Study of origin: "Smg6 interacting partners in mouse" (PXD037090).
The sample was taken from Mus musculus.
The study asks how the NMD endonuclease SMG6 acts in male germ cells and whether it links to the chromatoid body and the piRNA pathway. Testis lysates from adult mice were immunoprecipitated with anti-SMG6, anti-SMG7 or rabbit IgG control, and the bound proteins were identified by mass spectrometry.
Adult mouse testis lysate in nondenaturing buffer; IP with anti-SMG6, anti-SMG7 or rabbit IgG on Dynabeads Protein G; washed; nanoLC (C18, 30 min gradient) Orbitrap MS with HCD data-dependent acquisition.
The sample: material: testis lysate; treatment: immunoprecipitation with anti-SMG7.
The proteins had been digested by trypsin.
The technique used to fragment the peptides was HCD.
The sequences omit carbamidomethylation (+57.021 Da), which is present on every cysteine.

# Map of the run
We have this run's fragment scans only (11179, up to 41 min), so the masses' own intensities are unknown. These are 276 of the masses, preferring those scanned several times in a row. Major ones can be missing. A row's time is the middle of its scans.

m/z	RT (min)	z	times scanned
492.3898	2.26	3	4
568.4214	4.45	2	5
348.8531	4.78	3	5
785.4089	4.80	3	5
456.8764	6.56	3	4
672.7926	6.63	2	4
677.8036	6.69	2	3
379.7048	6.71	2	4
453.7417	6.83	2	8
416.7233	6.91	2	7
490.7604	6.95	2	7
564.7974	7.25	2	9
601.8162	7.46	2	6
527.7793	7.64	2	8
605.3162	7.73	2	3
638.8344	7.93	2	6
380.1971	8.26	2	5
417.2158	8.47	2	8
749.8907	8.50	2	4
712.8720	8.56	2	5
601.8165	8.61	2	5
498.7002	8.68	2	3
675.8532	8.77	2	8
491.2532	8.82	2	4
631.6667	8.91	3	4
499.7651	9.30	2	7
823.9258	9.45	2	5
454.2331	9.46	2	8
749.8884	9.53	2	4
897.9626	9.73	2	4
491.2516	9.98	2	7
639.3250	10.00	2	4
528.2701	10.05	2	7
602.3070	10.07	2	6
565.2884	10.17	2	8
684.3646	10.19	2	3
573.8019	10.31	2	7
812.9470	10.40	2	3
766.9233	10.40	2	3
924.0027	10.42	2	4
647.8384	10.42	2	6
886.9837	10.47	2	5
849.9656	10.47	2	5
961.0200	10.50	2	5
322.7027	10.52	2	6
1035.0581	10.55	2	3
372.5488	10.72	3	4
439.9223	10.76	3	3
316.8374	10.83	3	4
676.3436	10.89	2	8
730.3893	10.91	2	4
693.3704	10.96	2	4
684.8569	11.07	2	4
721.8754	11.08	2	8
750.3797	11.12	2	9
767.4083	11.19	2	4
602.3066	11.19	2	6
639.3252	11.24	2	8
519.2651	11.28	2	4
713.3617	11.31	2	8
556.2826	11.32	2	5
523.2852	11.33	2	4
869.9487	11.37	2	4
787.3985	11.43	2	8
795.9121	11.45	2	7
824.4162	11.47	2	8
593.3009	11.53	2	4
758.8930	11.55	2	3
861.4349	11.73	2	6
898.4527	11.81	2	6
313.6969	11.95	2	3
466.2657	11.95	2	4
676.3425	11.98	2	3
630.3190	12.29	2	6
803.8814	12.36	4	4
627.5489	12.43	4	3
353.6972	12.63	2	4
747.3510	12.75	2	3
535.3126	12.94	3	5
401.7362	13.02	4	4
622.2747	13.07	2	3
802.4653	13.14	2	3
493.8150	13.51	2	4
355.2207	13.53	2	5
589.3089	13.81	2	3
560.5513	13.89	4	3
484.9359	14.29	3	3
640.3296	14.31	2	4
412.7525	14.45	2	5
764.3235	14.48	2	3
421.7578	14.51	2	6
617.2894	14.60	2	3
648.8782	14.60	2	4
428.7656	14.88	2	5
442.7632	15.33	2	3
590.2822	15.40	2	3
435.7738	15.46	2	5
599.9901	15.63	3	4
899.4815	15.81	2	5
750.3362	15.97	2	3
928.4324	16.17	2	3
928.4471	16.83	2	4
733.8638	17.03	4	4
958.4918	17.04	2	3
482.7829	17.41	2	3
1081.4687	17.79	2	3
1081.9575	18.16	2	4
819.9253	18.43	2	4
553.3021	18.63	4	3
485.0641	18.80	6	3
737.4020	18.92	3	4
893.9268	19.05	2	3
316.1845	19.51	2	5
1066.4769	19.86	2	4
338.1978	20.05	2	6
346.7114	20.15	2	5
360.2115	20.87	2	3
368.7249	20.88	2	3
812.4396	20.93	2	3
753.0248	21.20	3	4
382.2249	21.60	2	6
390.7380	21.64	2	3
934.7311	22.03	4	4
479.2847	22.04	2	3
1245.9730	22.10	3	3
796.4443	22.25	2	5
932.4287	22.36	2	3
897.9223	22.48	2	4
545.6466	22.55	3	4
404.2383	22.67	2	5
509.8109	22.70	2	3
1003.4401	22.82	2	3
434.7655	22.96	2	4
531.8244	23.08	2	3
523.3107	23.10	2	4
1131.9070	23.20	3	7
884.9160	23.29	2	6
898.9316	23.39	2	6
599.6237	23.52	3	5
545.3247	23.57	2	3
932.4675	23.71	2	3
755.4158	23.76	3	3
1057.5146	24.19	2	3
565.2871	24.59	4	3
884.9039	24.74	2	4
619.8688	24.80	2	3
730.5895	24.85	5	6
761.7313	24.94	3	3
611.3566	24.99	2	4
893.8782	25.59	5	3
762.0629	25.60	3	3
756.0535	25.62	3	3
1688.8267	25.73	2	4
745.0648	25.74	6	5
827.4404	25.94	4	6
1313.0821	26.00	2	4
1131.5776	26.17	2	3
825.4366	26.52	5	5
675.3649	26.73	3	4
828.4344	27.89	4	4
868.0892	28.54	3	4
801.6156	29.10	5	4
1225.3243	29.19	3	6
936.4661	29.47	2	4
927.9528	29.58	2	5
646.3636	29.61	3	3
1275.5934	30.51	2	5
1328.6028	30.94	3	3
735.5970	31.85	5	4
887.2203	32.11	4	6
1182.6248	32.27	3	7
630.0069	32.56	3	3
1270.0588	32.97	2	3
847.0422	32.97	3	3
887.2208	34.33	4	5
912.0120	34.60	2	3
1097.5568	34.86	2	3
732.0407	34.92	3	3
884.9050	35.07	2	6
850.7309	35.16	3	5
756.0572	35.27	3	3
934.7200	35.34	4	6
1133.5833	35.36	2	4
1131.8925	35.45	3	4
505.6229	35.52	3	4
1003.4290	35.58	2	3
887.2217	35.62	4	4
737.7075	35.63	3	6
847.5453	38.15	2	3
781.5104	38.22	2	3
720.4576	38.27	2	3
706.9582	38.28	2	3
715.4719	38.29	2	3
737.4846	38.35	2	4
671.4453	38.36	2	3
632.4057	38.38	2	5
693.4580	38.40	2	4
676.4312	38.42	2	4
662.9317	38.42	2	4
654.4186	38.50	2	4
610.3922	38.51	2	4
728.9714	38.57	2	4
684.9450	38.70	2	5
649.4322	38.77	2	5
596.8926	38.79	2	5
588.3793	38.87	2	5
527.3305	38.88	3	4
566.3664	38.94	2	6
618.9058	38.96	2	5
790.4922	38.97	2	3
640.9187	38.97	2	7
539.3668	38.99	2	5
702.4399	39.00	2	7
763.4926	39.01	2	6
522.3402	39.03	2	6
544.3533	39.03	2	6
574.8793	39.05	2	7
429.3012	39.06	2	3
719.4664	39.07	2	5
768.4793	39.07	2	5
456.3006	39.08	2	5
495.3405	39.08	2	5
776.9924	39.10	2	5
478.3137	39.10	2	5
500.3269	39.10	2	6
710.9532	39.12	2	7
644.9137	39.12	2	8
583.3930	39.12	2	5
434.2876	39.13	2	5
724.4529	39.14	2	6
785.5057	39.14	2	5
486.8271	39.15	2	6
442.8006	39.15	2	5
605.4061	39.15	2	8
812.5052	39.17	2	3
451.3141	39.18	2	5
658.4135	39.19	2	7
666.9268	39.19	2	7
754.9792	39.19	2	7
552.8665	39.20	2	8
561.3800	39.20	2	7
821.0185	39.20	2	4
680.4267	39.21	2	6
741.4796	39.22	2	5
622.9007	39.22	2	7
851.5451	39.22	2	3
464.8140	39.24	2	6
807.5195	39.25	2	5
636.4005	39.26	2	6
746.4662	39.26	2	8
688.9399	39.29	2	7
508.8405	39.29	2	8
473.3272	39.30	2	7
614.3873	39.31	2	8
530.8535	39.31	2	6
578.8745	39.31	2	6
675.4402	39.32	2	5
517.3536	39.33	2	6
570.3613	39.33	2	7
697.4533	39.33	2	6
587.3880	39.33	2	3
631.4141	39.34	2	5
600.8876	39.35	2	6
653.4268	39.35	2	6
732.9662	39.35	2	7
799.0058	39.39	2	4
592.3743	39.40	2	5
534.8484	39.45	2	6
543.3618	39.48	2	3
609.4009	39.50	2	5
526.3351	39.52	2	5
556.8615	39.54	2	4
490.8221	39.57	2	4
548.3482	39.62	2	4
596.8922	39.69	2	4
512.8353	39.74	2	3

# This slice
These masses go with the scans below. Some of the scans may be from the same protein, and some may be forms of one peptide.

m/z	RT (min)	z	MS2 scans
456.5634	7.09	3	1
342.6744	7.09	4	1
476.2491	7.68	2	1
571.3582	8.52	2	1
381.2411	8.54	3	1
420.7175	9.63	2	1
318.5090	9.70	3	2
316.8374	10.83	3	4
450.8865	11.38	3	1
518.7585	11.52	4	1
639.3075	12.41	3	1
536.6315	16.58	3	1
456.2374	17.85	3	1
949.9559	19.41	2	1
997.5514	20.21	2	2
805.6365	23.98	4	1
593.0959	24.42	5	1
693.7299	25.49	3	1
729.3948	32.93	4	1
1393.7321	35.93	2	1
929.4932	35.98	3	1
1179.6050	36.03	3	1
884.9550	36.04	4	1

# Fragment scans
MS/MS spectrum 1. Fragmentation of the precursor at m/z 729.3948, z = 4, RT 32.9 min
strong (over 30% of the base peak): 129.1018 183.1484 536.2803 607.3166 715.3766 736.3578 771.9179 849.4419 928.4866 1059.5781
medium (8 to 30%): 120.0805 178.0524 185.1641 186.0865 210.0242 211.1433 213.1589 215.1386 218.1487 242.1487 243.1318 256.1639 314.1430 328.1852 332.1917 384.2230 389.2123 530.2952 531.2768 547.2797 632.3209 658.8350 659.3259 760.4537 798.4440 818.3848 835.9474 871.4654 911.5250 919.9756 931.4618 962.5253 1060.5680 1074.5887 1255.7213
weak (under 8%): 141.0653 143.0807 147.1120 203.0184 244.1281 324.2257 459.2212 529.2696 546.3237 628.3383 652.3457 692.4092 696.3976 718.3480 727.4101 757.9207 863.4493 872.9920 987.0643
Possible identities: {"KDSSITGELEKQLLQANPILEAFGNAK": "high, 99%"}
Protein: Myosin-11 (Myh11, O08638)
Interpreted peaks:
ion	m/z
y8	849.4419
PI-CO internal	183.1484
y7	736.3578
y6	607.3166
b13 2+	715.3766
y10	1059.5781
b17 2+	928.4866
y1-H2O	129.1018
y5	536.2803
b14 2+	771.9179
y4	389.2123
QL internal	242.1487
y10 2+	530.2952
b8	818.3848
b15 2+	835.9474
PI internal	211.1433
b5	531.2768
b12 2+	658.8350
b16 2+	871.4654
y9	962.5253
F immonium	120.0805
b6	632.3209
b17-NH3 2+	919.9756
EL internal	243.1318
b9	931.4618
AN internal	186.0865
QAN internal	314.1430
y3	332.1917
y2	218.1487
IT internal	215.1386
y7-H2O	718.3480
y1	147.1120
b2	244.1281
PIL internal	324.2257

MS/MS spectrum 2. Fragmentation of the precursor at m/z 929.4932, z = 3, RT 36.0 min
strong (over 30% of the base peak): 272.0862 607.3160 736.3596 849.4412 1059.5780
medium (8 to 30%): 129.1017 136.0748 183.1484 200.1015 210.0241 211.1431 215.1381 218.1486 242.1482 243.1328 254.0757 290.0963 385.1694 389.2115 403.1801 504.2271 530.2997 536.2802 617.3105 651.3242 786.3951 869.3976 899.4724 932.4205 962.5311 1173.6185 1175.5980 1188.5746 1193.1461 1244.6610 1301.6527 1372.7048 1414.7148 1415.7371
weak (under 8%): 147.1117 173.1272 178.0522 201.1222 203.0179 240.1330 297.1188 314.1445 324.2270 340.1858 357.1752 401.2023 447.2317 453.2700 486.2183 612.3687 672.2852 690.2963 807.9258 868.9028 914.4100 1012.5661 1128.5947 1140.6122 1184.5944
Against scan 1, the neutral mass is about 128.09 Da lighter. Recurring here: that scan's y2, y4, y5, y6, y7, y8, y9 and y10. Moved by the same mass, divided by the ion's charge: that scan's b5 to 403.1801 (b4 here), b6 to 504.2271 (b5 here), b8 to 690.2963 (b7 here), b13 2+ to 651.3242 (b12 2+ here).
Possible identities: {"DSSITGELEKQLLQANPILEAFGNAK": "high, 99%"}
Protein: Myosin-11 (Myh11, O08638)
Interpreted peaks:
ion	m/z
y10	1059.5780
y8	849.4412
b3-H2O	272.0862
y6	607.3160
y7	736.3596
y11	1173.6185
PI-CO internal	183.1484
b12	1301.6527
b4-H2O	385.1694
y5	536.2802
b11	1188.5746
y4	389.2115
b3	290.0963
PI internal	211.1431
y12	1244.6610
y1-H2O	129.1017
y9	962.5311
QL internal	242.1482
b12 2+	651.3242
y13	1372.7048
b5	504.2271
IT internal	215.1381
QA internal	200.1015
y2	218.1486
EL internal	243.1328
b9	932.4205
b4	403.1801
b5-H2O	486.2183
PIL internal	324.2270
b7	690.2963
QAN internal	314.1445
y1	147.1117
b7-H2O	672.2852
ITGE internal	401.2023
y2-NH3	201.1222
PILE internal	453.2700
b9-H2O	914.4100

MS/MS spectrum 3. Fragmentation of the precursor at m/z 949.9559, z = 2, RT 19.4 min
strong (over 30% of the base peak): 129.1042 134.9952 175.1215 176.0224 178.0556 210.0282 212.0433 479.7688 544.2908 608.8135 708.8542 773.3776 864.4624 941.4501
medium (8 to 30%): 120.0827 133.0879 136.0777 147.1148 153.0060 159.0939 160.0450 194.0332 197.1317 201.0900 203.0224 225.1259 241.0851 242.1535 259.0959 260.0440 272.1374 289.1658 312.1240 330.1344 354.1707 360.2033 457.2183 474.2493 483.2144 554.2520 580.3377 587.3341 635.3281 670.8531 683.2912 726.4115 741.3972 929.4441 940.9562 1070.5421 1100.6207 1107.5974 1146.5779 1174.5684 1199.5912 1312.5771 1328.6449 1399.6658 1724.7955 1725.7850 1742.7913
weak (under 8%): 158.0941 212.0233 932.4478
Possible identities: {"[Gln->pyro-Glu]-QLEEAEEESQRINANR": "high, 99%"}
Protein: a variant or close relative of Myosin-11 (Myh11, O08638)
Interpreted peaks:
ion	m/z
precursor-NH3 2+	941.4501
y1	175.1215
y12 2+	708.8542
y8 2+	479.7688
y10 2+	608.8135
y9 2+	544.2908
y13 2+	773.3776
precursor-H2O 2+	940.9562
b4	483.2144
EE internal	259.0959
y4	474.2493
b3	354.1707
b15 isotope	1725.7850
b5	554.2520
y5	587.3341
y10-NH3	1199.5912
y9-NH3	1070.5421
b2	225.1259
b15	1724.7955
EEA internal	330.1344
EE-H2O internal	241.0851
y2-NH3	272.1374
y3	360.2033
y11-NH3	1328.6449
y6-NH3	726.4115
b11	1312.5771
y4-NH3	457.2183
y12-NH3	1399.6658
b6	683.2912
EEA-H2O internal	312.1240
EA internal	201.0900
a2	197.1317
y2	289.1658
y1-NH3	158.0941

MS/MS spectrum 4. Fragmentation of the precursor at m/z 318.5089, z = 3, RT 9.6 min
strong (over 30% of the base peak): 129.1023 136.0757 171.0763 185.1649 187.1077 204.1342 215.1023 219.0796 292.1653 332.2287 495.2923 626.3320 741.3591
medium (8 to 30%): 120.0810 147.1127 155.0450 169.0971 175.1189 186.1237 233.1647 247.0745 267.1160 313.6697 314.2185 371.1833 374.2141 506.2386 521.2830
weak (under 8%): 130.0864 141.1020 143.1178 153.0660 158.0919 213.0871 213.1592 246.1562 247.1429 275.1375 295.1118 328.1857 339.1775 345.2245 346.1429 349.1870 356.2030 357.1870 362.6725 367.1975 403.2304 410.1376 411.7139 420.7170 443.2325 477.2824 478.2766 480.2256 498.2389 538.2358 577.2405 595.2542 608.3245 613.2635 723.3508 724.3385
Possible identities: {"IVDMYKGK": "high, 99%"}
Protein: Myosin-11 (Myh11, O08638)
Interpreted peaks:
ion	m/z
y1-H2O	129.1023
y6	741.3591
y4	495.2923
y5	626.3320
y2	204.1342
y3	332.2287
DM-CO internal	219.0796
YK internal	292.1653
y2-NH3	187.1077
VD internal	215.1023
Y immonium	136.0757
a2	185.1649
DM internal	247.0745
y3-H2O	314.2185
y6 2+	371.1833
MY-CO internal	267.1160
y2-H2O	186.1237
y5 2+	313.6697
y1	147.1127
DMY internal	410.1376
y1-NH3	130.0864
b3	328.1857
y4-H2O	477.2824
y6-H2O	723.3508
MYKG internal	480.2256
y7 2+	420.7170
b2	213.1592
y6-NH3	724.3385
YKG internal	349.1870
VDM internal	346.1429
MY internal	295.1118
y6-NH3 2+	362.6725
y7-H2O 2+	411.7139
DMYK internal	538.2358

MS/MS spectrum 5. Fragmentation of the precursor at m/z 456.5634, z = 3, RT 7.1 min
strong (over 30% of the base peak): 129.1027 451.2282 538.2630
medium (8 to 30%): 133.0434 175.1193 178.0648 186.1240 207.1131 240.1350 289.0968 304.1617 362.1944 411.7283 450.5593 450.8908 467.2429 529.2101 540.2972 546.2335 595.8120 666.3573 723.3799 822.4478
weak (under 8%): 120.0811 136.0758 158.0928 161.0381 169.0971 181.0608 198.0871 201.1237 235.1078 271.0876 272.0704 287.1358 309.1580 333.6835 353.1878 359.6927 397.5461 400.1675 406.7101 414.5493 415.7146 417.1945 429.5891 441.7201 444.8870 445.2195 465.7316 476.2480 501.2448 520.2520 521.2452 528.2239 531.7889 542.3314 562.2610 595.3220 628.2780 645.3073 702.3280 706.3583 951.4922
Possible identities: {"CQKEVGKSFER": "high, 99%"}
Protein: Nonsense-mediated mRNA decay factor SMG5 (Smg5, Q6ZPY2)
Interpreted peaks:
ion	m/z
y4	538.2630
y3	451.2282
y6	723.3799
y1	175.1193
GK internal	186.1240
precursor-NH3 3+	450.8908
y9 2+	540.2972
a1	133.0434
b4	546.2335
b2	289.0968
precursor-H2O 3+	450.5593
y7 2+	411.7283
y6 2+	362.1944
y2	304.1617
y10-NH3 2+	595.8120
y5	666.3573
SF-CO internal	207.1131
y7	822.4478
y8-H2O 2+	467.2429
b4-NH3	529.2101
y8	951.4922
y4-H2O	520.2520
b4-H2O	528.2239
b5	645.3073
y6-H2O 2+	353.1878
b2-NH3	272.0704
y10-H2O 2+	595.3220
y5 2+	333.6835
y9-NH3 2+	531.7889
y8 2+	476.2480
b6	702.3280
b3	417.1945
b3-NH3	400.1675
SF internal	235.1078
y2-NH3	287.1358
b7 2+	415.7146
b5-NH3	628.2780
y6-NH3	706.3583
F immonium	120.0811
b2-H2O	271.0876
y1-NH3	158.0928
b7-H2O 2+	406.7101

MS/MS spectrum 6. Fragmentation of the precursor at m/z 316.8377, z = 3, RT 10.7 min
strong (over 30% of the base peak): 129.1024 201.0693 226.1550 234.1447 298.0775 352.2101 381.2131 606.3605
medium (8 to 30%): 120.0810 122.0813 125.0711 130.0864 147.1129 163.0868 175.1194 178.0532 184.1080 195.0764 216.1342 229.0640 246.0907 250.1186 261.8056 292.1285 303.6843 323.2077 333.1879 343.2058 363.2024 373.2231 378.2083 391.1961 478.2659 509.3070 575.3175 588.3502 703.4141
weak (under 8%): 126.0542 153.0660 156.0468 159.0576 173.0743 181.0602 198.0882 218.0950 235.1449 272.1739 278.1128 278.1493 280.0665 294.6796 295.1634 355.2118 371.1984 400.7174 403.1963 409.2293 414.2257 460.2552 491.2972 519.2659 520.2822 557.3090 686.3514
Possible identities: {"MNPPKFSK": "high, 99%"}
Protein: Myosin-11 (Myh11, O08638) (or a close relative)
Interpreted peaks:
ion	m/z
y5	606.3605
y1-H2O	129.1024
y6 2+	352.2101
y3	381.2131
y2	234.1447
PK internal	226.1550
y1	147.1129
PKF internal	373.2231
F immonium	120.0810
y6	703.4141
y5 2+	303.6843
y5-H2O	588.3502
b2-NH3	229.0640
y1-NH3	130.0864
b2	246.0907
y6-H2O 2+	343.2058
y4	509.3070
y2-H2O	216.1342
y3-H2O	363.2024
PPK internal	323.2077
PKFS internal	460.2552
y7-NH3 2+	400.7174
y5-H2O 2+	294.6796
PPKFS internal	557.3090
y4-H2O	491.2972
y7 2+	409.2293
a2	218.0950
y6 3+	235.1449

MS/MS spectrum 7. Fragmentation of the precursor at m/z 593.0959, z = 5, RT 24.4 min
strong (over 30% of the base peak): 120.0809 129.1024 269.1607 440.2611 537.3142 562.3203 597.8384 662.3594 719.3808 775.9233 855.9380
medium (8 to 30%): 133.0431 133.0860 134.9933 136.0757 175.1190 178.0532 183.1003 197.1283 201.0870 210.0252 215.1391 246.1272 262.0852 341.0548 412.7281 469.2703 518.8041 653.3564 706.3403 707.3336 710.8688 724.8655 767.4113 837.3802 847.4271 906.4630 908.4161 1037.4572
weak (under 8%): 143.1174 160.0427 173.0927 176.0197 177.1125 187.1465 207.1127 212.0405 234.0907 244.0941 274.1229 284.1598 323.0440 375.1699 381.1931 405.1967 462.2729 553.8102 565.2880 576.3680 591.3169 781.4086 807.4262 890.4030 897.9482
Possible identities: {"FSKVEDMAELTCLNEASVLHNLRER": "high, 99%"}
Protein: Myosin-11 (Myh11, O08638)
Interpreted peaks:
ion	m/z
y12 2+	719.3808
y9 2+	562.3203
y10 2+	597.8384
y13 2+	775.9233
y11 2+	662.3594
F immonium	120.0809
y14 2+	855.9380
b6	706.3403
y15 2+	906.4630
TC internal	262.0852
y13-NH3 2+	767.4113
LT internal	215.1391
CL-CO internal	246.1272
C(cam) immonium	133.0431
y1	175.1190
y12-NH3 2+	710.8688
b9	1037.4572
y7 2+	469.2703
b7	837.3802
AE internal	201.0870
y8 2+	518.8041
b8	908.4161
y6 2+	412.7281
y11-H2O 2+	653.3564
y14-NH3 2+	847.4271
LT-H2O internal	197.1283
AE-CO internal	173.0927
b5	591.3169
NE internal	244.0941
a2	207.1127
b8-H2O	890.4030
TC-CO internal	234.0907
LTC internal	375.1699
CL internal	274.1229
b4	462.2729
y9-NH3 2+	553.8102
y6-NH3	807.4262
y15-NH3 2+	897.9482

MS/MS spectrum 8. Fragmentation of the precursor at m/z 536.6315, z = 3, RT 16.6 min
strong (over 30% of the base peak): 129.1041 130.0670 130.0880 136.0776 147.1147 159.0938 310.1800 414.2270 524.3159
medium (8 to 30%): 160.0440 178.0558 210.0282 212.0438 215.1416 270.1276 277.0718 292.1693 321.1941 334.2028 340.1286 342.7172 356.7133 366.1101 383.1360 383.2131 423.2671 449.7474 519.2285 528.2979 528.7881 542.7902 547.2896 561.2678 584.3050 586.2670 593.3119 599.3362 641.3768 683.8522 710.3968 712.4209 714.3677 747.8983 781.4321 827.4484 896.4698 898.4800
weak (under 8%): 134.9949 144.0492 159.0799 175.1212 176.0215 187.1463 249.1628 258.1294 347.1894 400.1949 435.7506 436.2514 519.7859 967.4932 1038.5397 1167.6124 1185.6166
Possible identities: {"LKRQDADAWTLYK": "fairly high, 90%"}
Protein: Nonsense-mediated mRNA decay factor SMG5 (Smg5, Q6ZPY2)
Interpreted peaks:
ion	m/z
y1-H2O	129.1041
y2	310.1800
W immonium	159.0938
Y immonium	136.0776
y1	147.1147
y4	524.3159
y1-NH3	130.0880
b7 2+	414.2270
y5	710.3968
y3	423.2671
b10-H2O 2+	584.3050
b8	898.4800
b5 2+	321.1941
b10 2+	593.3119
b7	827.4484
y6	781.4321
y12 2+	747.8983
b9 2+	542.7902
y7	896.4698
b8 2+	449.7474
b5	641.3768
y11 2+	683.8522
b6 2+	356.7133
b6	712.4209
KRQD internal	528.2979
y2-H2O	292.1693
TL internal	215.1416
TL-CO internal	187.1463
AW internal	258.1294
y8	967.4932
b10	1185.6166
b10-H2O	1167.6124
y5-NH3 2+	347.1894

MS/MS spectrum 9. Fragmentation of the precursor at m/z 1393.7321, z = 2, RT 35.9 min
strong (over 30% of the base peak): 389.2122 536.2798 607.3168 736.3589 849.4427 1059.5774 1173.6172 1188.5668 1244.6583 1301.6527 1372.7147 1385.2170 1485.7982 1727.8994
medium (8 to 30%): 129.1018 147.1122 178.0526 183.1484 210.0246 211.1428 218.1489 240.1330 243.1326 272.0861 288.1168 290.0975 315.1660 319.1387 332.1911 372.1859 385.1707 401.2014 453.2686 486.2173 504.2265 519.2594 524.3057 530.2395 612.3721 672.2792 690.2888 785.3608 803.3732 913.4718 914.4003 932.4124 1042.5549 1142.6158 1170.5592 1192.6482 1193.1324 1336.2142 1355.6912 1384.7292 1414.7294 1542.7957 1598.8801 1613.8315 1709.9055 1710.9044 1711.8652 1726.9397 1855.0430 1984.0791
The same neutral mass as scan 2, at another charge and at about the same time. The peaks in common include that scan's y5, y6, y7, y8, y10, y11, y12 and y13.
Possible identities: {"DSSITGELEKQLLQANPILEAFGNAK": "high, 99%"}
Protein: Myosin-11 (Myh11, O08638)
Interpreted peaks:
ion	m/z
y10	1059.5774
y6	607.3168
y4	389.2122
y5	536.2798
y7	736.3589
y8	849.4427
y13	1372.7147
y11	1173.6172
y12	1244.6583
precursor-NH3 2+	1385.2170
y14	1485.7982
b11	1188.5668
b12	1301.6527
y15	1598.8801
b3-H2O	272.0861
y3	332.1911
y1-H2O	129.1018
b7-H2O	672.2792
b13	1414.7294
y16	1726.9397
PI-CO internal	183.1484
b4-H2O	385.1707
b8	803.3732
b9	932.4124
b7	690.2888
y2	218.1489
y13-NH3	1355.6912
b8-H2O	785.3608
b11-H2O	1170.5592
y16-NH3 isotope	1710.9044
b5	504.2265
b15	1613.8315
y17	1855.0430
y25 2+	1336.2142
b9-H2O	914.4003
TGE internal	288.1168
ITGE internal	401.2014
PILE internal	453.2686
PI internal	211.1428
PILEA internal	524.3057
EL internal	243.1326
b14	1542.7957
y16-NH3	1709.9055
precursor-H2O 2+	1384.7292
y18	1984.0791
y22 2+	1192.6482
y10-NH3	1042.5549
y1	147.1122
b3	290.0975
y3-NH3	315.1660
FGN internal	319.1387
y4-NH3	372.1859
b5-H2O	486.2173

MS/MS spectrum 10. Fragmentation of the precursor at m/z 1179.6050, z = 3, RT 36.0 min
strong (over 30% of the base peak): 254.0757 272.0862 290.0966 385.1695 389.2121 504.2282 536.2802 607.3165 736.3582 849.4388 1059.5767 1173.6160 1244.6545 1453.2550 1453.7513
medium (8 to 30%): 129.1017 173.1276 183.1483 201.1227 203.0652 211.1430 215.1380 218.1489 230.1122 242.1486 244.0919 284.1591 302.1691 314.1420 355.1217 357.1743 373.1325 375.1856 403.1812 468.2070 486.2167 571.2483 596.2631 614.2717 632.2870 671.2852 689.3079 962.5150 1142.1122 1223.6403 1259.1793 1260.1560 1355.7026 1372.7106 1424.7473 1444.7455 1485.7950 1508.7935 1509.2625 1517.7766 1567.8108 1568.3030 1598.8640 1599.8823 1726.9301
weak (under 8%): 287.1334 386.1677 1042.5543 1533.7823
Possible identities: {"DSSITQGPSFAYGELEKQLLQANPILEAFGNAK": "high, 99%"}
Protein: a variant or close relative of Myosin-11 (Myh11, O08638)
Interpreted peaks:
ion	m/z
b3-H2O	272.0862
y10	1059.5767
y27 2+ isotope	1453.7513
b4-H2O	385.1695
y6	607.3165
y11	1173.6160
y12	1244.6545
y8	849.4388
y7	736.3582
b3	290.0966
y5	536.2802
y4	389.2121
b5	504.2282
y27 2+	1453.2550
y29 2+ isotope	1568.3030
b5-H2O	486.2167
y13	1372.7106
y14	1485.7950
y26 2+	1424.7473
b4	403.1812
b7	689.3079
TQ internal	230.1122
y1-H2O	129.1017
SIT-H2O internal	284.1591
a4	375.1856
y29 2+	1567.8108
b6-H2O	614.2717
IT internal	215.1380
b2	203.0652
y13-NH3	1355.7026
PI-CO internal	183.1483
y15	1598.8640
y9	962.5150
QL internal	242.1486
y21 2+	1142.1122
QAN internal	314.1420
y2-NH3	201.1227
y16	1726.9301
b6	632.2870
b7-H2O	671.2852
PI internal	211.1430
y22 2+	1223.6403
SIT internal	302.1691
y27-NH3 2+	1444.7455
y23 2+	1259.1793
y2	218.1489
y10-NH3	1042.5543
TQG internal	287.1334

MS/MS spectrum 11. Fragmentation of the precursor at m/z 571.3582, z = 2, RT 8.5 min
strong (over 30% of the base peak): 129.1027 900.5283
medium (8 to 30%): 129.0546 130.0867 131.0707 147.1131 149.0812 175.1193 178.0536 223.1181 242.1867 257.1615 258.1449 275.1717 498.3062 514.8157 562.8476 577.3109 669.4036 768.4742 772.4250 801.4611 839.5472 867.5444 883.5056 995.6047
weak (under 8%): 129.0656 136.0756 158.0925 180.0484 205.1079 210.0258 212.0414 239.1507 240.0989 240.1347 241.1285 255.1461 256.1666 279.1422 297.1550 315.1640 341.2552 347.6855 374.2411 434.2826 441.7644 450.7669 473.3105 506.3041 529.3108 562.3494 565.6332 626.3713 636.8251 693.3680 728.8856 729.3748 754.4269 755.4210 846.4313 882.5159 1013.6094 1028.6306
Possible identities: {"IKVGRDVVQK": "high, 99%"}
Protein: Myosin-11 (Myh11, O08638)
Interpreted peaks:
ion	m/z
y1-H2O	129.1027
y8	900.5283
b8	867.5444
y1	147.1131
y2-NH3	258.1449
y9 2+	514.8157
b9	995.6047
y1-NH3	130.0867
y7	801.4611
precursor-NH3 2+	562.8476
y2-H2O	257.1615
b2	242.1867
y2	275.1717
a8	839.5472
y8-NH3	883.5056
b6	669.4036
b9 2+	498.3062
b7	768.4742
y8-H2O	882.5159
y8 2+	450.7669
y4	473.3105
y9-NH3 2+	506.3041
b3	341.2552
precursor-H2O 2+	562.3494
y3	374.2411
y9	1028.6306
y8-H2O 2+	441.7644

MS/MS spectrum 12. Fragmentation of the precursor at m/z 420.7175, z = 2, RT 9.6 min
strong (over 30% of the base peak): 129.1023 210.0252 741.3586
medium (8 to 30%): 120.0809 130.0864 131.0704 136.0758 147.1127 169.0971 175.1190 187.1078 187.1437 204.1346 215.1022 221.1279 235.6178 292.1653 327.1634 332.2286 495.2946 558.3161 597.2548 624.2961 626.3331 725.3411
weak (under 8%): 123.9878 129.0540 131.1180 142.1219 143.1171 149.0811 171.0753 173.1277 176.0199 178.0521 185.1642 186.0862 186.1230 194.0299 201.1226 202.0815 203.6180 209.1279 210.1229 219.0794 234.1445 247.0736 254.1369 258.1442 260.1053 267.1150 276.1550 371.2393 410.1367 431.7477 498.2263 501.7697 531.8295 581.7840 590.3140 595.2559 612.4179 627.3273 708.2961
Relative to scan 4, this peptide measures about 113.08 Da lighter. Recurring here: that scan's y1, y2, y3, y4, y5 and y6. Moved by the same mass: scan 4's b3 to 215.1022 (b2 here).
Possible identities: {"VDMYKGK": "high, 99%"}
Protein: Myosin-11 (Myh11, O08638)
Interpreted peaks:
ion	m/z
y1-H2O	129.1023
y6	741.3586
y5	626.3331
y1	147.1127
Y immonium	136.0758
y3	332.2286
y4	495.2946
a2	187.1078
b2	215.1022
y1-NH3	130.0864
y2	204.1346
y2-H2O	186.1230
DMY internal	410.1367

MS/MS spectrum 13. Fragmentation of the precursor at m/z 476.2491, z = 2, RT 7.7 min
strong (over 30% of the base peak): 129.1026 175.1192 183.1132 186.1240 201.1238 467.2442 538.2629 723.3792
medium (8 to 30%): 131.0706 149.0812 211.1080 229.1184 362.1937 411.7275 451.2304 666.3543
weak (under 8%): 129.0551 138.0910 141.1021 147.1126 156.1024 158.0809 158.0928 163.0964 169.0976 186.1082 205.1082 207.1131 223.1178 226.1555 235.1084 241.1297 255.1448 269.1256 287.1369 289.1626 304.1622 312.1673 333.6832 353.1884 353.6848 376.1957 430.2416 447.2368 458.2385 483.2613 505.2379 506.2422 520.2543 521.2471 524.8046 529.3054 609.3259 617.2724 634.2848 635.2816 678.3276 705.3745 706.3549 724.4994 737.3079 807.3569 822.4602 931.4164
Relative to scan 5, the neutral mass is about 416.18 Da lighter. Shared peaks include scan 5's y2, y3, y4, y5, y5 2+, y6, y6 2+ and y7 2+. Shifted by that mass: scan 5's b5 to 229.1184 (b2 here).
Possible identities: {"EVGKSFER": "high, 99%"}
Protein: Nonsense-mediated mRNA decay factor SMG5 (Smg5, Q6ZPY2)
Interpreted peaks:
ion	m/z
y4	538.2629
y6	723.3792
a2	201.1238
precursor-H2O 2+	467.2442
GK internal	186.1240
y1	175.1192
y6 2+	362.1937
y3	451.2304
b2-H2O	211.1080
y7 2+	411.7275
y5	666.3543
b2	229.1184
y6-NH3	706.3549
y5 2+	333.6832
y2	304.1622
y6-H2O 2+	353.1884
SF-CO internal	207.1131
y4-H2O	520.2543
b5-H2O	483.2613
y1-NH3	158.0928
y2-NH3	287.1369
SF internal	235.1084
y6-H2O	705.3745

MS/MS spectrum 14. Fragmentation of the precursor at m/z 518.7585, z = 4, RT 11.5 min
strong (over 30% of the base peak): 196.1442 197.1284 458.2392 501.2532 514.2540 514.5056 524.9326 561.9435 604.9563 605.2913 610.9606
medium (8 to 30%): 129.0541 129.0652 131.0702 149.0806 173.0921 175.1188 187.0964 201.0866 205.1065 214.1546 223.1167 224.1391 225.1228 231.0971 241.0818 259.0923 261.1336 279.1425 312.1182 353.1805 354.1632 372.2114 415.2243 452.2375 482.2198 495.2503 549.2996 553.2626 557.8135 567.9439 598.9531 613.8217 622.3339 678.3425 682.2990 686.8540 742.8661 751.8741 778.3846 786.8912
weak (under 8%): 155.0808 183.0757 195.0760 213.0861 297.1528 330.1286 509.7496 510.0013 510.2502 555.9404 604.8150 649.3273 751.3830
Possible identities: {"QLEEAEEESQRINANRR": "high, 99%"}
Protein: a variant or close relative of Myosin-11 (Myh11, O08638)
Interpreted peaks:
ion	m/z
precursor-NH3 4+	514.5056
precursor-H2O 4+	514.2540
y12 3+	501.2532
y13 3+	524.9326
y15 3+	610.9606
y11 3+	458.2392
y14 3+	567.9439
y1	175.1188
EE-H2O internal	241.0818
y10 3+	415.2243
a2	214.1546
y9-NH3 2+	549.2996
y11-NH3 2+	678.3425
EE internal	259.0923
y10-NH3 2+	613.8217
b2-H2O	224.1391
y11 2+	686.8540
y9 2+	557.8135
b2-NH3	225.1228
y10 2+	622.3339
EA internal	201.0866
y12-NH3 2+	742.8661
EA-CO internal	173.0921
b3-H2O	353.1805
y13 2+	786.8912
EE-CO internal	231.0971
b4-H2O	482.2198
b5-H2O	553.2626
y13-NH3 2+	778.3846
b3-NH3	354.1632
EEA-H2O internal	312.1182
b6-H2O	682.2990
y12 2+	751.3830
EA-H2O internal	183.0757
EEA internal	330.1286

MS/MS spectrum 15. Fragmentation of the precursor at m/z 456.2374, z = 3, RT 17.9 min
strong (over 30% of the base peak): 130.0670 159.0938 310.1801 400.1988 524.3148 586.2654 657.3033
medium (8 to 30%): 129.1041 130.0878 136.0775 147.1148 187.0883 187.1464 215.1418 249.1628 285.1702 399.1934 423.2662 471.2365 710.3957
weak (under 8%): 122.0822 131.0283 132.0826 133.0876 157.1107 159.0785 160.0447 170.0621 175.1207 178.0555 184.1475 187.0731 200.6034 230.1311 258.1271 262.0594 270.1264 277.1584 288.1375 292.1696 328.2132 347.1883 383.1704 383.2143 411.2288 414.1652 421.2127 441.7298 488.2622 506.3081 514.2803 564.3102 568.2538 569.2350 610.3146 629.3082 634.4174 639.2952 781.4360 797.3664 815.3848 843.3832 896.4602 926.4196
Against scan 8, this peptide measures about 241.18 Da lighter. The peaks in common include that scan's y1, y2, y3, y4, y5, y6 and y7. Shifted by that mass, divided by the ion's charge: scan 8's b5 to 400.1988 (b3 here), b5 2+ to 200.6034 (b3 2+ here), b6 to 471.2365 (b4 here), b7 to 586.2654 (b5 here), b8 to 657.3033 (b6 here).
Possible identities: {"RQDADAWTLYK": "fairly high, 90%"}
Protein: Nonsense-mediated mRNA decay factor SMG5 (Smg5, Q6ZPY2)
Interpreted peaks:
ion	m/z
b5	586.2654
W immonium	159.0938
b3	400.1988
y2	310.1801
y4	524.3148
b6	657.3033
y1	147.1148
Y immonium	136.0775
y1-H2O	129.1041
b4	471.2365
y3	423.2662
y5	710.3957
TL-CO internal	187.1464
TL internal	215.1418
y1-NH3	130.0878
LY-CO internal	249.1628
b2	285.1702
b5-NH3	569.2350
WT-H2O internal	270.1264
y6	781.4360
y2-H2O	292.1696
b3-NH3	383.1704
a6	629.3082
y5-NH3 2+	347.1883
LY internal	277.1584
DA-CO internal	159.0785
b6-H2O	639.2952
b3 2+	200.6034
AW internal	258.1271
b7	843.3832
b5-H2O	568.2538
y7	896.4602
a7	815.3848
DA internal	187.0731
WT internal	288.1375
b8-H2O	926.4196
y4-H2O	506.3081
AW-CO internal	230.1311

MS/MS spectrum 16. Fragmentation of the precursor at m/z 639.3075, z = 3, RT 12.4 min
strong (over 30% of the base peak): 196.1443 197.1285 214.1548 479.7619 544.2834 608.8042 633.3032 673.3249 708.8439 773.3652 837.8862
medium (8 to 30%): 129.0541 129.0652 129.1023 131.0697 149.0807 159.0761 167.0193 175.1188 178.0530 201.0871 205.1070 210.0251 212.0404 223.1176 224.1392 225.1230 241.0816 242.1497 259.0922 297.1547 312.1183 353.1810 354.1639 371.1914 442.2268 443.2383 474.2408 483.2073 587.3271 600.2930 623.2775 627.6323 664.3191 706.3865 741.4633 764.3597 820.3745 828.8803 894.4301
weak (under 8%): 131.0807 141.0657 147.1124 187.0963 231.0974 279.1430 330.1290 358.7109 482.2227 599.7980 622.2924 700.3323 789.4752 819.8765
Against scan 3, this peptide measures about 17.00 Da heavier. Recurring here: that scan's y1, y4, y5, y8 2+, y9 2+, y10 2+, y12 2+ and y13 2+.
Possible identities: {"QLEEAEEESQRINANR": "high, 99%"}
Protein: a variant or close relative of Myosin-11 (Myh11, O08638)
Interpreted peaks:
ion	m/z
y14 2+	837.8862
y12 2+	708.8439
precursor-H2O 3+	633.3032
y13 2+	773.3652
y11 2+	673.3249
y10 2+	608.8042
a2	214.1548
y8 2+	479.7619
y9 2+	544.2834
b2-H2O	224.1392
EE internal	259.0922
EE-H2O internal	241.0816
b2-NH3	225.1230
y1	175.1188
y14-H2O 2+	828.8803
y13-H2O 2+	764.3597
b3-NH3	354.1639
b3-H2O	353.1810
y15 2+	894.4301
y11-H2O 2+	664.3191
b3	371.1914
EEA-H2O internal	312.1183
y4	474.2408
b2	242.1497
EA internal	201.0871
y5	587.3271
b4-NH3	483.2073
y10-NH3 2+	600.2930
y12-NH3 2+	700.3323
y10-H2O 2+	599.7980
EEA internal	330.1290
EE-CO internal	231.0974
b4-H2O	482.2227

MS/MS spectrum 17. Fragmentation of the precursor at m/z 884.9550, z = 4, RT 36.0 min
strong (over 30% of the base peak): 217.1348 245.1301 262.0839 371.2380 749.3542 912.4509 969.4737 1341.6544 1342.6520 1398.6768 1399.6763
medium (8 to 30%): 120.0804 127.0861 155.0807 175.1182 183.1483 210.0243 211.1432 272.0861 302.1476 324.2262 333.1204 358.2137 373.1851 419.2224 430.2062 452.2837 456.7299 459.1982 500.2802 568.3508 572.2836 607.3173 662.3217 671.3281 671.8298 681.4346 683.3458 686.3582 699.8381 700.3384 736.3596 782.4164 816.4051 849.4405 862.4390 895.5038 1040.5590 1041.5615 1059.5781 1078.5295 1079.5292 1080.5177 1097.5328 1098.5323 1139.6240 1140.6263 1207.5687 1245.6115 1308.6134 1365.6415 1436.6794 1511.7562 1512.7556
Same neutral mass as scan 10, in a different charge state and at about the same time. The peaks in common include scan 10's y6, y7, y8 and y10.
Possible identities: {"DSSITQGPSFAYGELEKQLLQANPILEAFGNAK": "low, 60%", "another sequence or form": "low, 40%"}
Protein: a variant or close relative of Myosin-11 (Myh11, O08638), if the peptide is right
Interpreted peaks:
ion	m/z
y10	1059.5781
y8	849.4405
F immonium	120.0804
b3-H2O	272.0861
y10-H2O	1041.5615
y19-NH3 2+	1040.5590
y7	736.3596
y6	607.3173
Looks chimeric with: MLLPLLGACAVIGPFQGPEWEPVR, charge 3, m/z 884.14; its peaks: y1 175.1182, b2 245.1301, b3 358.2137, y3 371.2380, y4 500.2802, b5 568.3508, b6 681.4346, y5 686.3582, y8 969.4737, y9 1097.5328, b11 1139.6240, y11 1341.6544, y12 1398.6768, y13 1511.7562

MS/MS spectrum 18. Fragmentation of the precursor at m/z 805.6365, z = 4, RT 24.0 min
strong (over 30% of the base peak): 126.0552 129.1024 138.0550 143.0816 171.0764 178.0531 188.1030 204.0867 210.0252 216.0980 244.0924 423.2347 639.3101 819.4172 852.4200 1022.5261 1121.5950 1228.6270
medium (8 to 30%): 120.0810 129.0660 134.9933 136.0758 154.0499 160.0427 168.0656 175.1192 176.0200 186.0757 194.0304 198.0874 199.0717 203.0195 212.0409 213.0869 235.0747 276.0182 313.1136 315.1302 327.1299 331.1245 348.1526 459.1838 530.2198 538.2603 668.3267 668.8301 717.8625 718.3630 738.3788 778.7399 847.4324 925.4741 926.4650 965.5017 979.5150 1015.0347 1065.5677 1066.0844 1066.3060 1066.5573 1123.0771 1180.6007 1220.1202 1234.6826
Possible identities: {"NTDQASM[Oxidation]PDNTAAQKVCHLVGINVTDFTR": "high, 99%"}
Protein: Myosin-11 (Myh11, O08638)
Interpreted peaks:
ion	m/z
y9	1022.5261
b2	216.0980
y22 2+	1228.6270
y10	1121.5950
a2	188.1030
y7	852.4200
y22 3+	819.4172
y3	423.2347
DQ internal	244.0924
y5	639.3101
AA internal	143.0816
PDN internal	327.1299
y1	175.1192
b2-NH3	199.0717
y17 2+	979.5150
b2-H2O	198.0874
y6	738.3788
y11	1234.6826
b3	331.1245
PD internal	213.0869
DQA internal	315.1302
y18 2+	1015.0347
SM[Oxidation] internal	235.0747
b3-H2O	313.1136
y8	965.5017
b5	530.2198
b4	459.1838
F immonium	120.0810
y19 2+	1065.5677
y4	538.2603

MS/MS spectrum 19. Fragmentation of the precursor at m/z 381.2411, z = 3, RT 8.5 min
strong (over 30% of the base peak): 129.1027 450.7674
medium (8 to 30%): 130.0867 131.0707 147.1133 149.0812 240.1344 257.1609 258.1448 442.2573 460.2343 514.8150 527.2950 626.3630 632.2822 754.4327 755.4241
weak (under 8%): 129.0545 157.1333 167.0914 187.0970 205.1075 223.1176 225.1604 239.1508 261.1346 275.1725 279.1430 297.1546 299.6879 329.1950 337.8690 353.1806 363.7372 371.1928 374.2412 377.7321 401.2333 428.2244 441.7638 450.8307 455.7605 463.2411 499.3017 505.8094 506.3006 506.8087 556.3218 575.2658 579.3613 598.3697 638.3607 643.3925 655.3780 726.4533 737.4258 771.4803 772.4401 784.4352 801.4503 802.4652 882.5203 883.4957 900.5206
The same neutral mass as scan 11, at another charge and at about the same time. Recurring here: that scan's y1, y2, y3, y7, y8, y8 2+ and y9 2+.
Possible identities: {"IKVGRDVVQK": "high, 99%"}
Protein: Myosin-11 (Myh11, O08638)
Interpreted peaks:
ion	m/z
y1-H2O	129.1027
y8 2+	450.7674
y9 2+	514.8150
y1	147.1133
y2-NH3	258.1448
y1-NH3	130.0867
y8-NH3 2+	442.2573
y2-H2O	257.1609
y9-NH3 2+	506.3006
y7 2+	401.2333
y8	900.5206
y8-NH3	883.4957
y7	801.4503
y8-H2O	882.5203
VGRD internal	428.2244
y8-H2O 2+	441.7638
y7-NH3	784.4352
y2	275.1725
y9-H2O 2+	505.8094
y3	374.2412
b2-NH3	225.1604
Looks chimeric with: MGDMGPR, charge 2, m/z 382.17; its peaks: y3 329.1950, y4 460.2343, y5 575.2658, y6 632.2822

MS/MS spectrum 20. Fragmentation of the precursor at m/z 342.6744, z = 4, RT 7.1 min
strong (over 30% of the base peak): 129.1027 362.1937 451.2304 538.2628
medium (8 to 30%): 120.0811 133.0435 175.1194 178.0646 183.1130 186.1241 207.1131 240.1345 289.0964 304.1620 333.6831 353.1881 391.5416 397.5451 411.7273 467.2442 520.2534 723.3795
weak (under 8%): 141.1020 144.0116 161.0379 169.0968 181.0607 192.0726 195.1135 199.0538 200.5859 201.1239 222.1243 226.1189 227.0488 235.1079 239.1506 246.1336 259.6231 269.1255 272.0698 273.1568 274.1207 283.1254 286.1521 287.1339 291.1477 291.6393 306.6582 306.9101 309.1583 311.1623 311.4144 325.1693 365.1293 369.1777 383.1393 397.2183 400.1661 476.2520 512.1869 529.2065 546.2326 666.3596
Same neutral mass as scan 5, at another charge and at about the same time. Recurring here: that scan's y3, y4, y5, y5 2+, y6, y6 2+, y7 2+ and y8 2+.
Possible identities: {"CQKEVGKSFER": "high, 99%"}
Protein: Nonsense-mediated mRNA decay factor SMG5 (Smg5, Q6ZPY2)
Interpreted peaks:
ion	m/z
y4	538.2628
y6 2+	362.1937
y3	451.2304
GK internal	186.1241
y1	175.1194
y2	304.1620
y6	723.3795
a1	133.0435
y8-H2O 2+	467.2442
y7 2+	411.7273
b2	289.0964
y4-H2O	520.2534
SF-CO internal	207.1131
F immonium	120.0811
y5 2+	333.6831
y6-H2O 2+	353.1881
b4-NH3	529.2065
b2-NH3	272.0698
y2-NH3	287.1339
y2-H2O	286.1521
b4	546.2326
b3-NH3	400.1661
y5	666.3596
SF internal	235.1079
y8 2+	476.2520
GKS internal	273.1568
y5-NH3 2+	325.1693
b3-NH3 2+	200.5859
y3 2+	226.1189

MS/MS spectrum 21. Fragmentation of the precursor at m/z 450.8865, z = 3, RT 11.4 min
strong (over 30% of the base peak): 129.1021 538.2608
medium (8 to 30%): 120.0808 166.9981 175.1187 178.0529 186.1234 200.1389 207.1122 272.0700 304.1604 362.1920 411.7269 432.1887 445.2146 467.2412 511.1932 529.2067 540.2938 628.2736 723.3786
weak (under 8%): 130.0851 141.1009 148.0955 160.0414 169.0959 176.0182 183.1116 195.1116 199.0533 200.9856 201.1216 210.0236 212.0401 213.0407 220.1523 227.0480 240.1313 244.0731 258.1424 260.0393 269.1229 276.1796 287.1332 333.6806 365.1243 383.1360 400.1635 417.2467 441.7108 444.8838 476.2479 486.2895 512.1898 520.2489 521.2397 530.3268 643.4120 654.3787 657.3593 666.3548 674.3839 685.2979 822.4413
Relative to scan 5, this peptide measures about 17.03 Da lighter. The peaks in common include that scan's y5, y5 2+, y6, y6 2+, y7, y7 2+, y8 2+ and y9 2+. Shifted by that mass: scan 5's b2 to 272.0700, b3 to 400.1635, b4 to 529.2067, b5 to 628.2736, b6 to 685.2979.
Possible identities: {"CQ[Ammonia-loss]KEVGKSFER": "fairly high, 90%"}
Protein: Nonsense-mediated mRNA decay factor SMG5 (Smg5, Q6ZPY2)
Interpreted peaks:
ion	m/z
y4	538.2608
y1	175.1187
GK internal	186.1234
b4	529.2067
y6	723.3786
b4-H2O	511.1932
y2	304.1604
y7 2+	411.7269
y8-H2O 2+	467.2412
y6 2+	362.1920
y9 2+	540.2938
precursor-NH3 3+	445.2146
b5	628.2736
b2	272.0700
F immonium	120.0808
precursor-H2O 3+	444.8838
y5	666.3548
y4-H2O	520.2489
y8 2+	476.2479
Q[Ammonia-loss]K internal	240.1313
b3-NH3	383.1360
y2-NH3	287.1332
b3	400.1635
y7	822.4413
KE internal	258.1424
b6	685.2979
y5 2+	333.6806
y4-NH3	521.2397
a2	244.0731
b8-H2O 2+	441.7108

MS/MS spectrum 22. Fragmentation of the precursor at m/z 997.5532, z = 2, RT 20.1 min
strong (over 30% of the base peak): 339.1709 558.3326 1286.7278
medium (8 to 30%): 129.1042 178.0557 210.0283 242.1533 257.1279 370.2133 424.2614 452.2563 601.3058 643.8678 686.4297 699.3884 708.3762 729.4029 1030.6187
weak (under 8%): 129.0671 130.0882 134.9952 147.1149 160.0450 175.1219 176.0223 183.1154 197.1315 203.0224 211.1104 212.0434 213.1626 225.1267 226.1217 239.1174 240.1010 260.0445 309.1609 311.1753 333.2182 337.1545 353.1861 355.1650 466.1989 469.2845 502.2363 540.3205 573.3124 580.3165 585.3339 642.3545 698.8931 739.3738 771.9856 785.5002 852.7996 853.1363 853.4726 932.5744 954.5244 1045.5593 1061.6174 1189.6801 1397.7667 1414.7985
Possible identities: {"EVQLQQSGPELVKPGASVK": "fairly high, 90%"}
Protein: Ig heavy chain V region AC38 205.12 (P06330) (or a close relative)
Interpreted peaks:
ion	m/z
b3-H2O	339.1709
y6	558.3326
b4-H2O	452.2563
y1-H2O	129.1042
y7	686.4297
QLQ internal	370.2133
b6-H2O	708.3762
QL internal	242.1533
QQ internal	257.1279
b5-H2O	580.3165
b2-H2O	211.1104
y1	147.1149
PGA internal	226.1217
y6-H2O	540.3205
VQLQ internal	469.2845
y8	785.5002
LV internal	213.1626
y3	333.2182
GA internal	129.0671
y1-NH3	130.0882

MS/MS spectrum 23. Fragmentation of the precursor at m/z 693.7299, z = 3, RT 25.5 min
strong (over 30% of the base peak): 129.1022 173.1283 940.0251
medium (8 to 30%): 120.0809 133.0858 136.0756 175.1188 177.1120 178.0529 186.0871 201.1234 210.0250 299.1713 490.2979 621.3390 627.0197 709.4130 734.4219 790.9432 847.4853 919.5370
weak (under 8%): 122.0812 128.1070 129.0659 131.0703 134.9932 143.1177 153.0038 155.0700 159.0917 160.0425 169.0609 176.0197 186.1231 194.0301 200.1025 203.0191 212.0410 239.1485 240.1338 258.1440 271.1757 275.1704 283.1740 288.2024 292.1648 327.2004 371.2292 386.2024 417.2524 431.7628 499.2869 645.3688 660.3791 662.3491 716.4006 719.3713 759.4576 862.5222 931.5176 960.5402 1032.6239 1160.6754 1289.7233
Possible identities: {"TVGQLYKEQLGKLMTTLR": "high, 99%"}
Protein: a variant or close relative of Myosin-11 (Myh11, O08638)
Interpreted peaks:
ion	m/z
a2	173.1283
y16 2+	940.0251
b2	201.1234
y6	734.4219
y5	621.3390
y8	919.5370
GQ internal	186.0871
y14 2+	847.4853
y13 2+	790.9432
y1	175.1188
GQL internal	299.1713
Y immonium	136.0756
y4	490.2979
y16 3+	627.0197
y12 2+	709.4130
y3-H2O 2+	186.1231
y11	1289.7233
y9	1032.6239
y10	1160.6754
b3	258.1440
y16-NH3 2+	931.5176
b4	386.2024
b3-H2O	240.1338
YK internal	292.1648
y7	862.5222
y11 2+	645.3688
b5	499.2869
y2-NH3	271.1757
b6	662.3491
y2	288.2024
y7 2+	431.7628

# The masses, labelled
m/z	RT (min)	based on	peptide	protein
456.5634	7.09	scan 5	CQKEVGKSFER	Smg5
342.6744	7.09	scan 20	CQKEVGKSFER	Smg5
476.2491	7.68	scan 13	EVGKSFER	Smg5
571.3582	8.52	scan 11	IKVGRDVVQK	Myh11
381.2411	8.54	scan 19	IKVGRDVVQK	Myh11
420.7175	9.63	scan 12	VDMYKGK	Myh11
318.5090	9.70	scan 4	IVDMYKGK	Myh11
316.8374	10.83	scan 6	MNPPKFSK	Myh11 (or a close relative)
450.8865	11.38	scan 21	CQ[Ammonia-loss]KEVGKSFER	Smg5
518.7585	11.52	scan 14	QLEEAEEESQRINANRR	a variant or close relative of Myh11
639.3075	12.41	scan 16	QLEEAEEESQRINANR	a variant or close relative of Myh11
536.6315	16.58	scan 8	LKRQDADAWTLYK	Smg5
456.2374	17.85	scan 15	RQDADAWTLYK	Smg5
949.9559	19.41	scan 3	[Gln->pyro-Glu]-QLEEAEEESQRINANR	a variant or close relative of Myh11
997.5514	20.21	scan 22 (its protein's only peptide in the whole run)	EVQLQQSGPELVKPGASVK	Ig heavy chain V region AC38 205.12 (P06330) (or a close relative) (rests on one peptide)
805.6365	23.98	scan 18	NTDQASM[Oxidation]PDNTAAQKVCHLVGINVTDFTR	Myh11
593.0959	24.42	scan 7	FSKVEDMAELTCLNEASVLHNLRER	Myh11
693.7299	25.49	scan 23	TVGQLYKEQLGKLMTTLR	a variant or close relative of Myh11
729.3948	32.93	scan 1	KDSSITGELEKQLLQANPILEAFGNAK	Myh11
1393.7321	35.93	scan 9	DSSITGELEKQLLQANPILEAFGNAK	Myh11
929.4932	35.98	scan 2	DSSITGELEKQLLQANPILEAFGNAK	Myh11
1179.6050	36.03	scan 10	DSSITQGPSFAYGELEKQLLQANPILEAFGNAK	a variant or close relative of Myh11
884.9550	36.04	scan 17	DSSITQGPSFAYGELEKQLLQANPILEAFGNAK (uncertain)	a variant or close relative of Myh11, if the peptide is right

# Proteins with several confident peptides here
- Scans 1, 2, 3, 4, 6, 7, 9, 10, 11, 12, 14, 16, 18, 19 and 23: 12 peptides of Myosin-11 (Myh11, O08638) or of its close relatives. Scan 17 may belong here too.
- Scans 5, 8, 13, 15, 20 and 21: 4 peptides of Nonsense-mediated mRNA decay factor SMG5 (Smg5, Q6ZPY2). These scans cover residues 923-933 and 936-948 of its 1017 residues.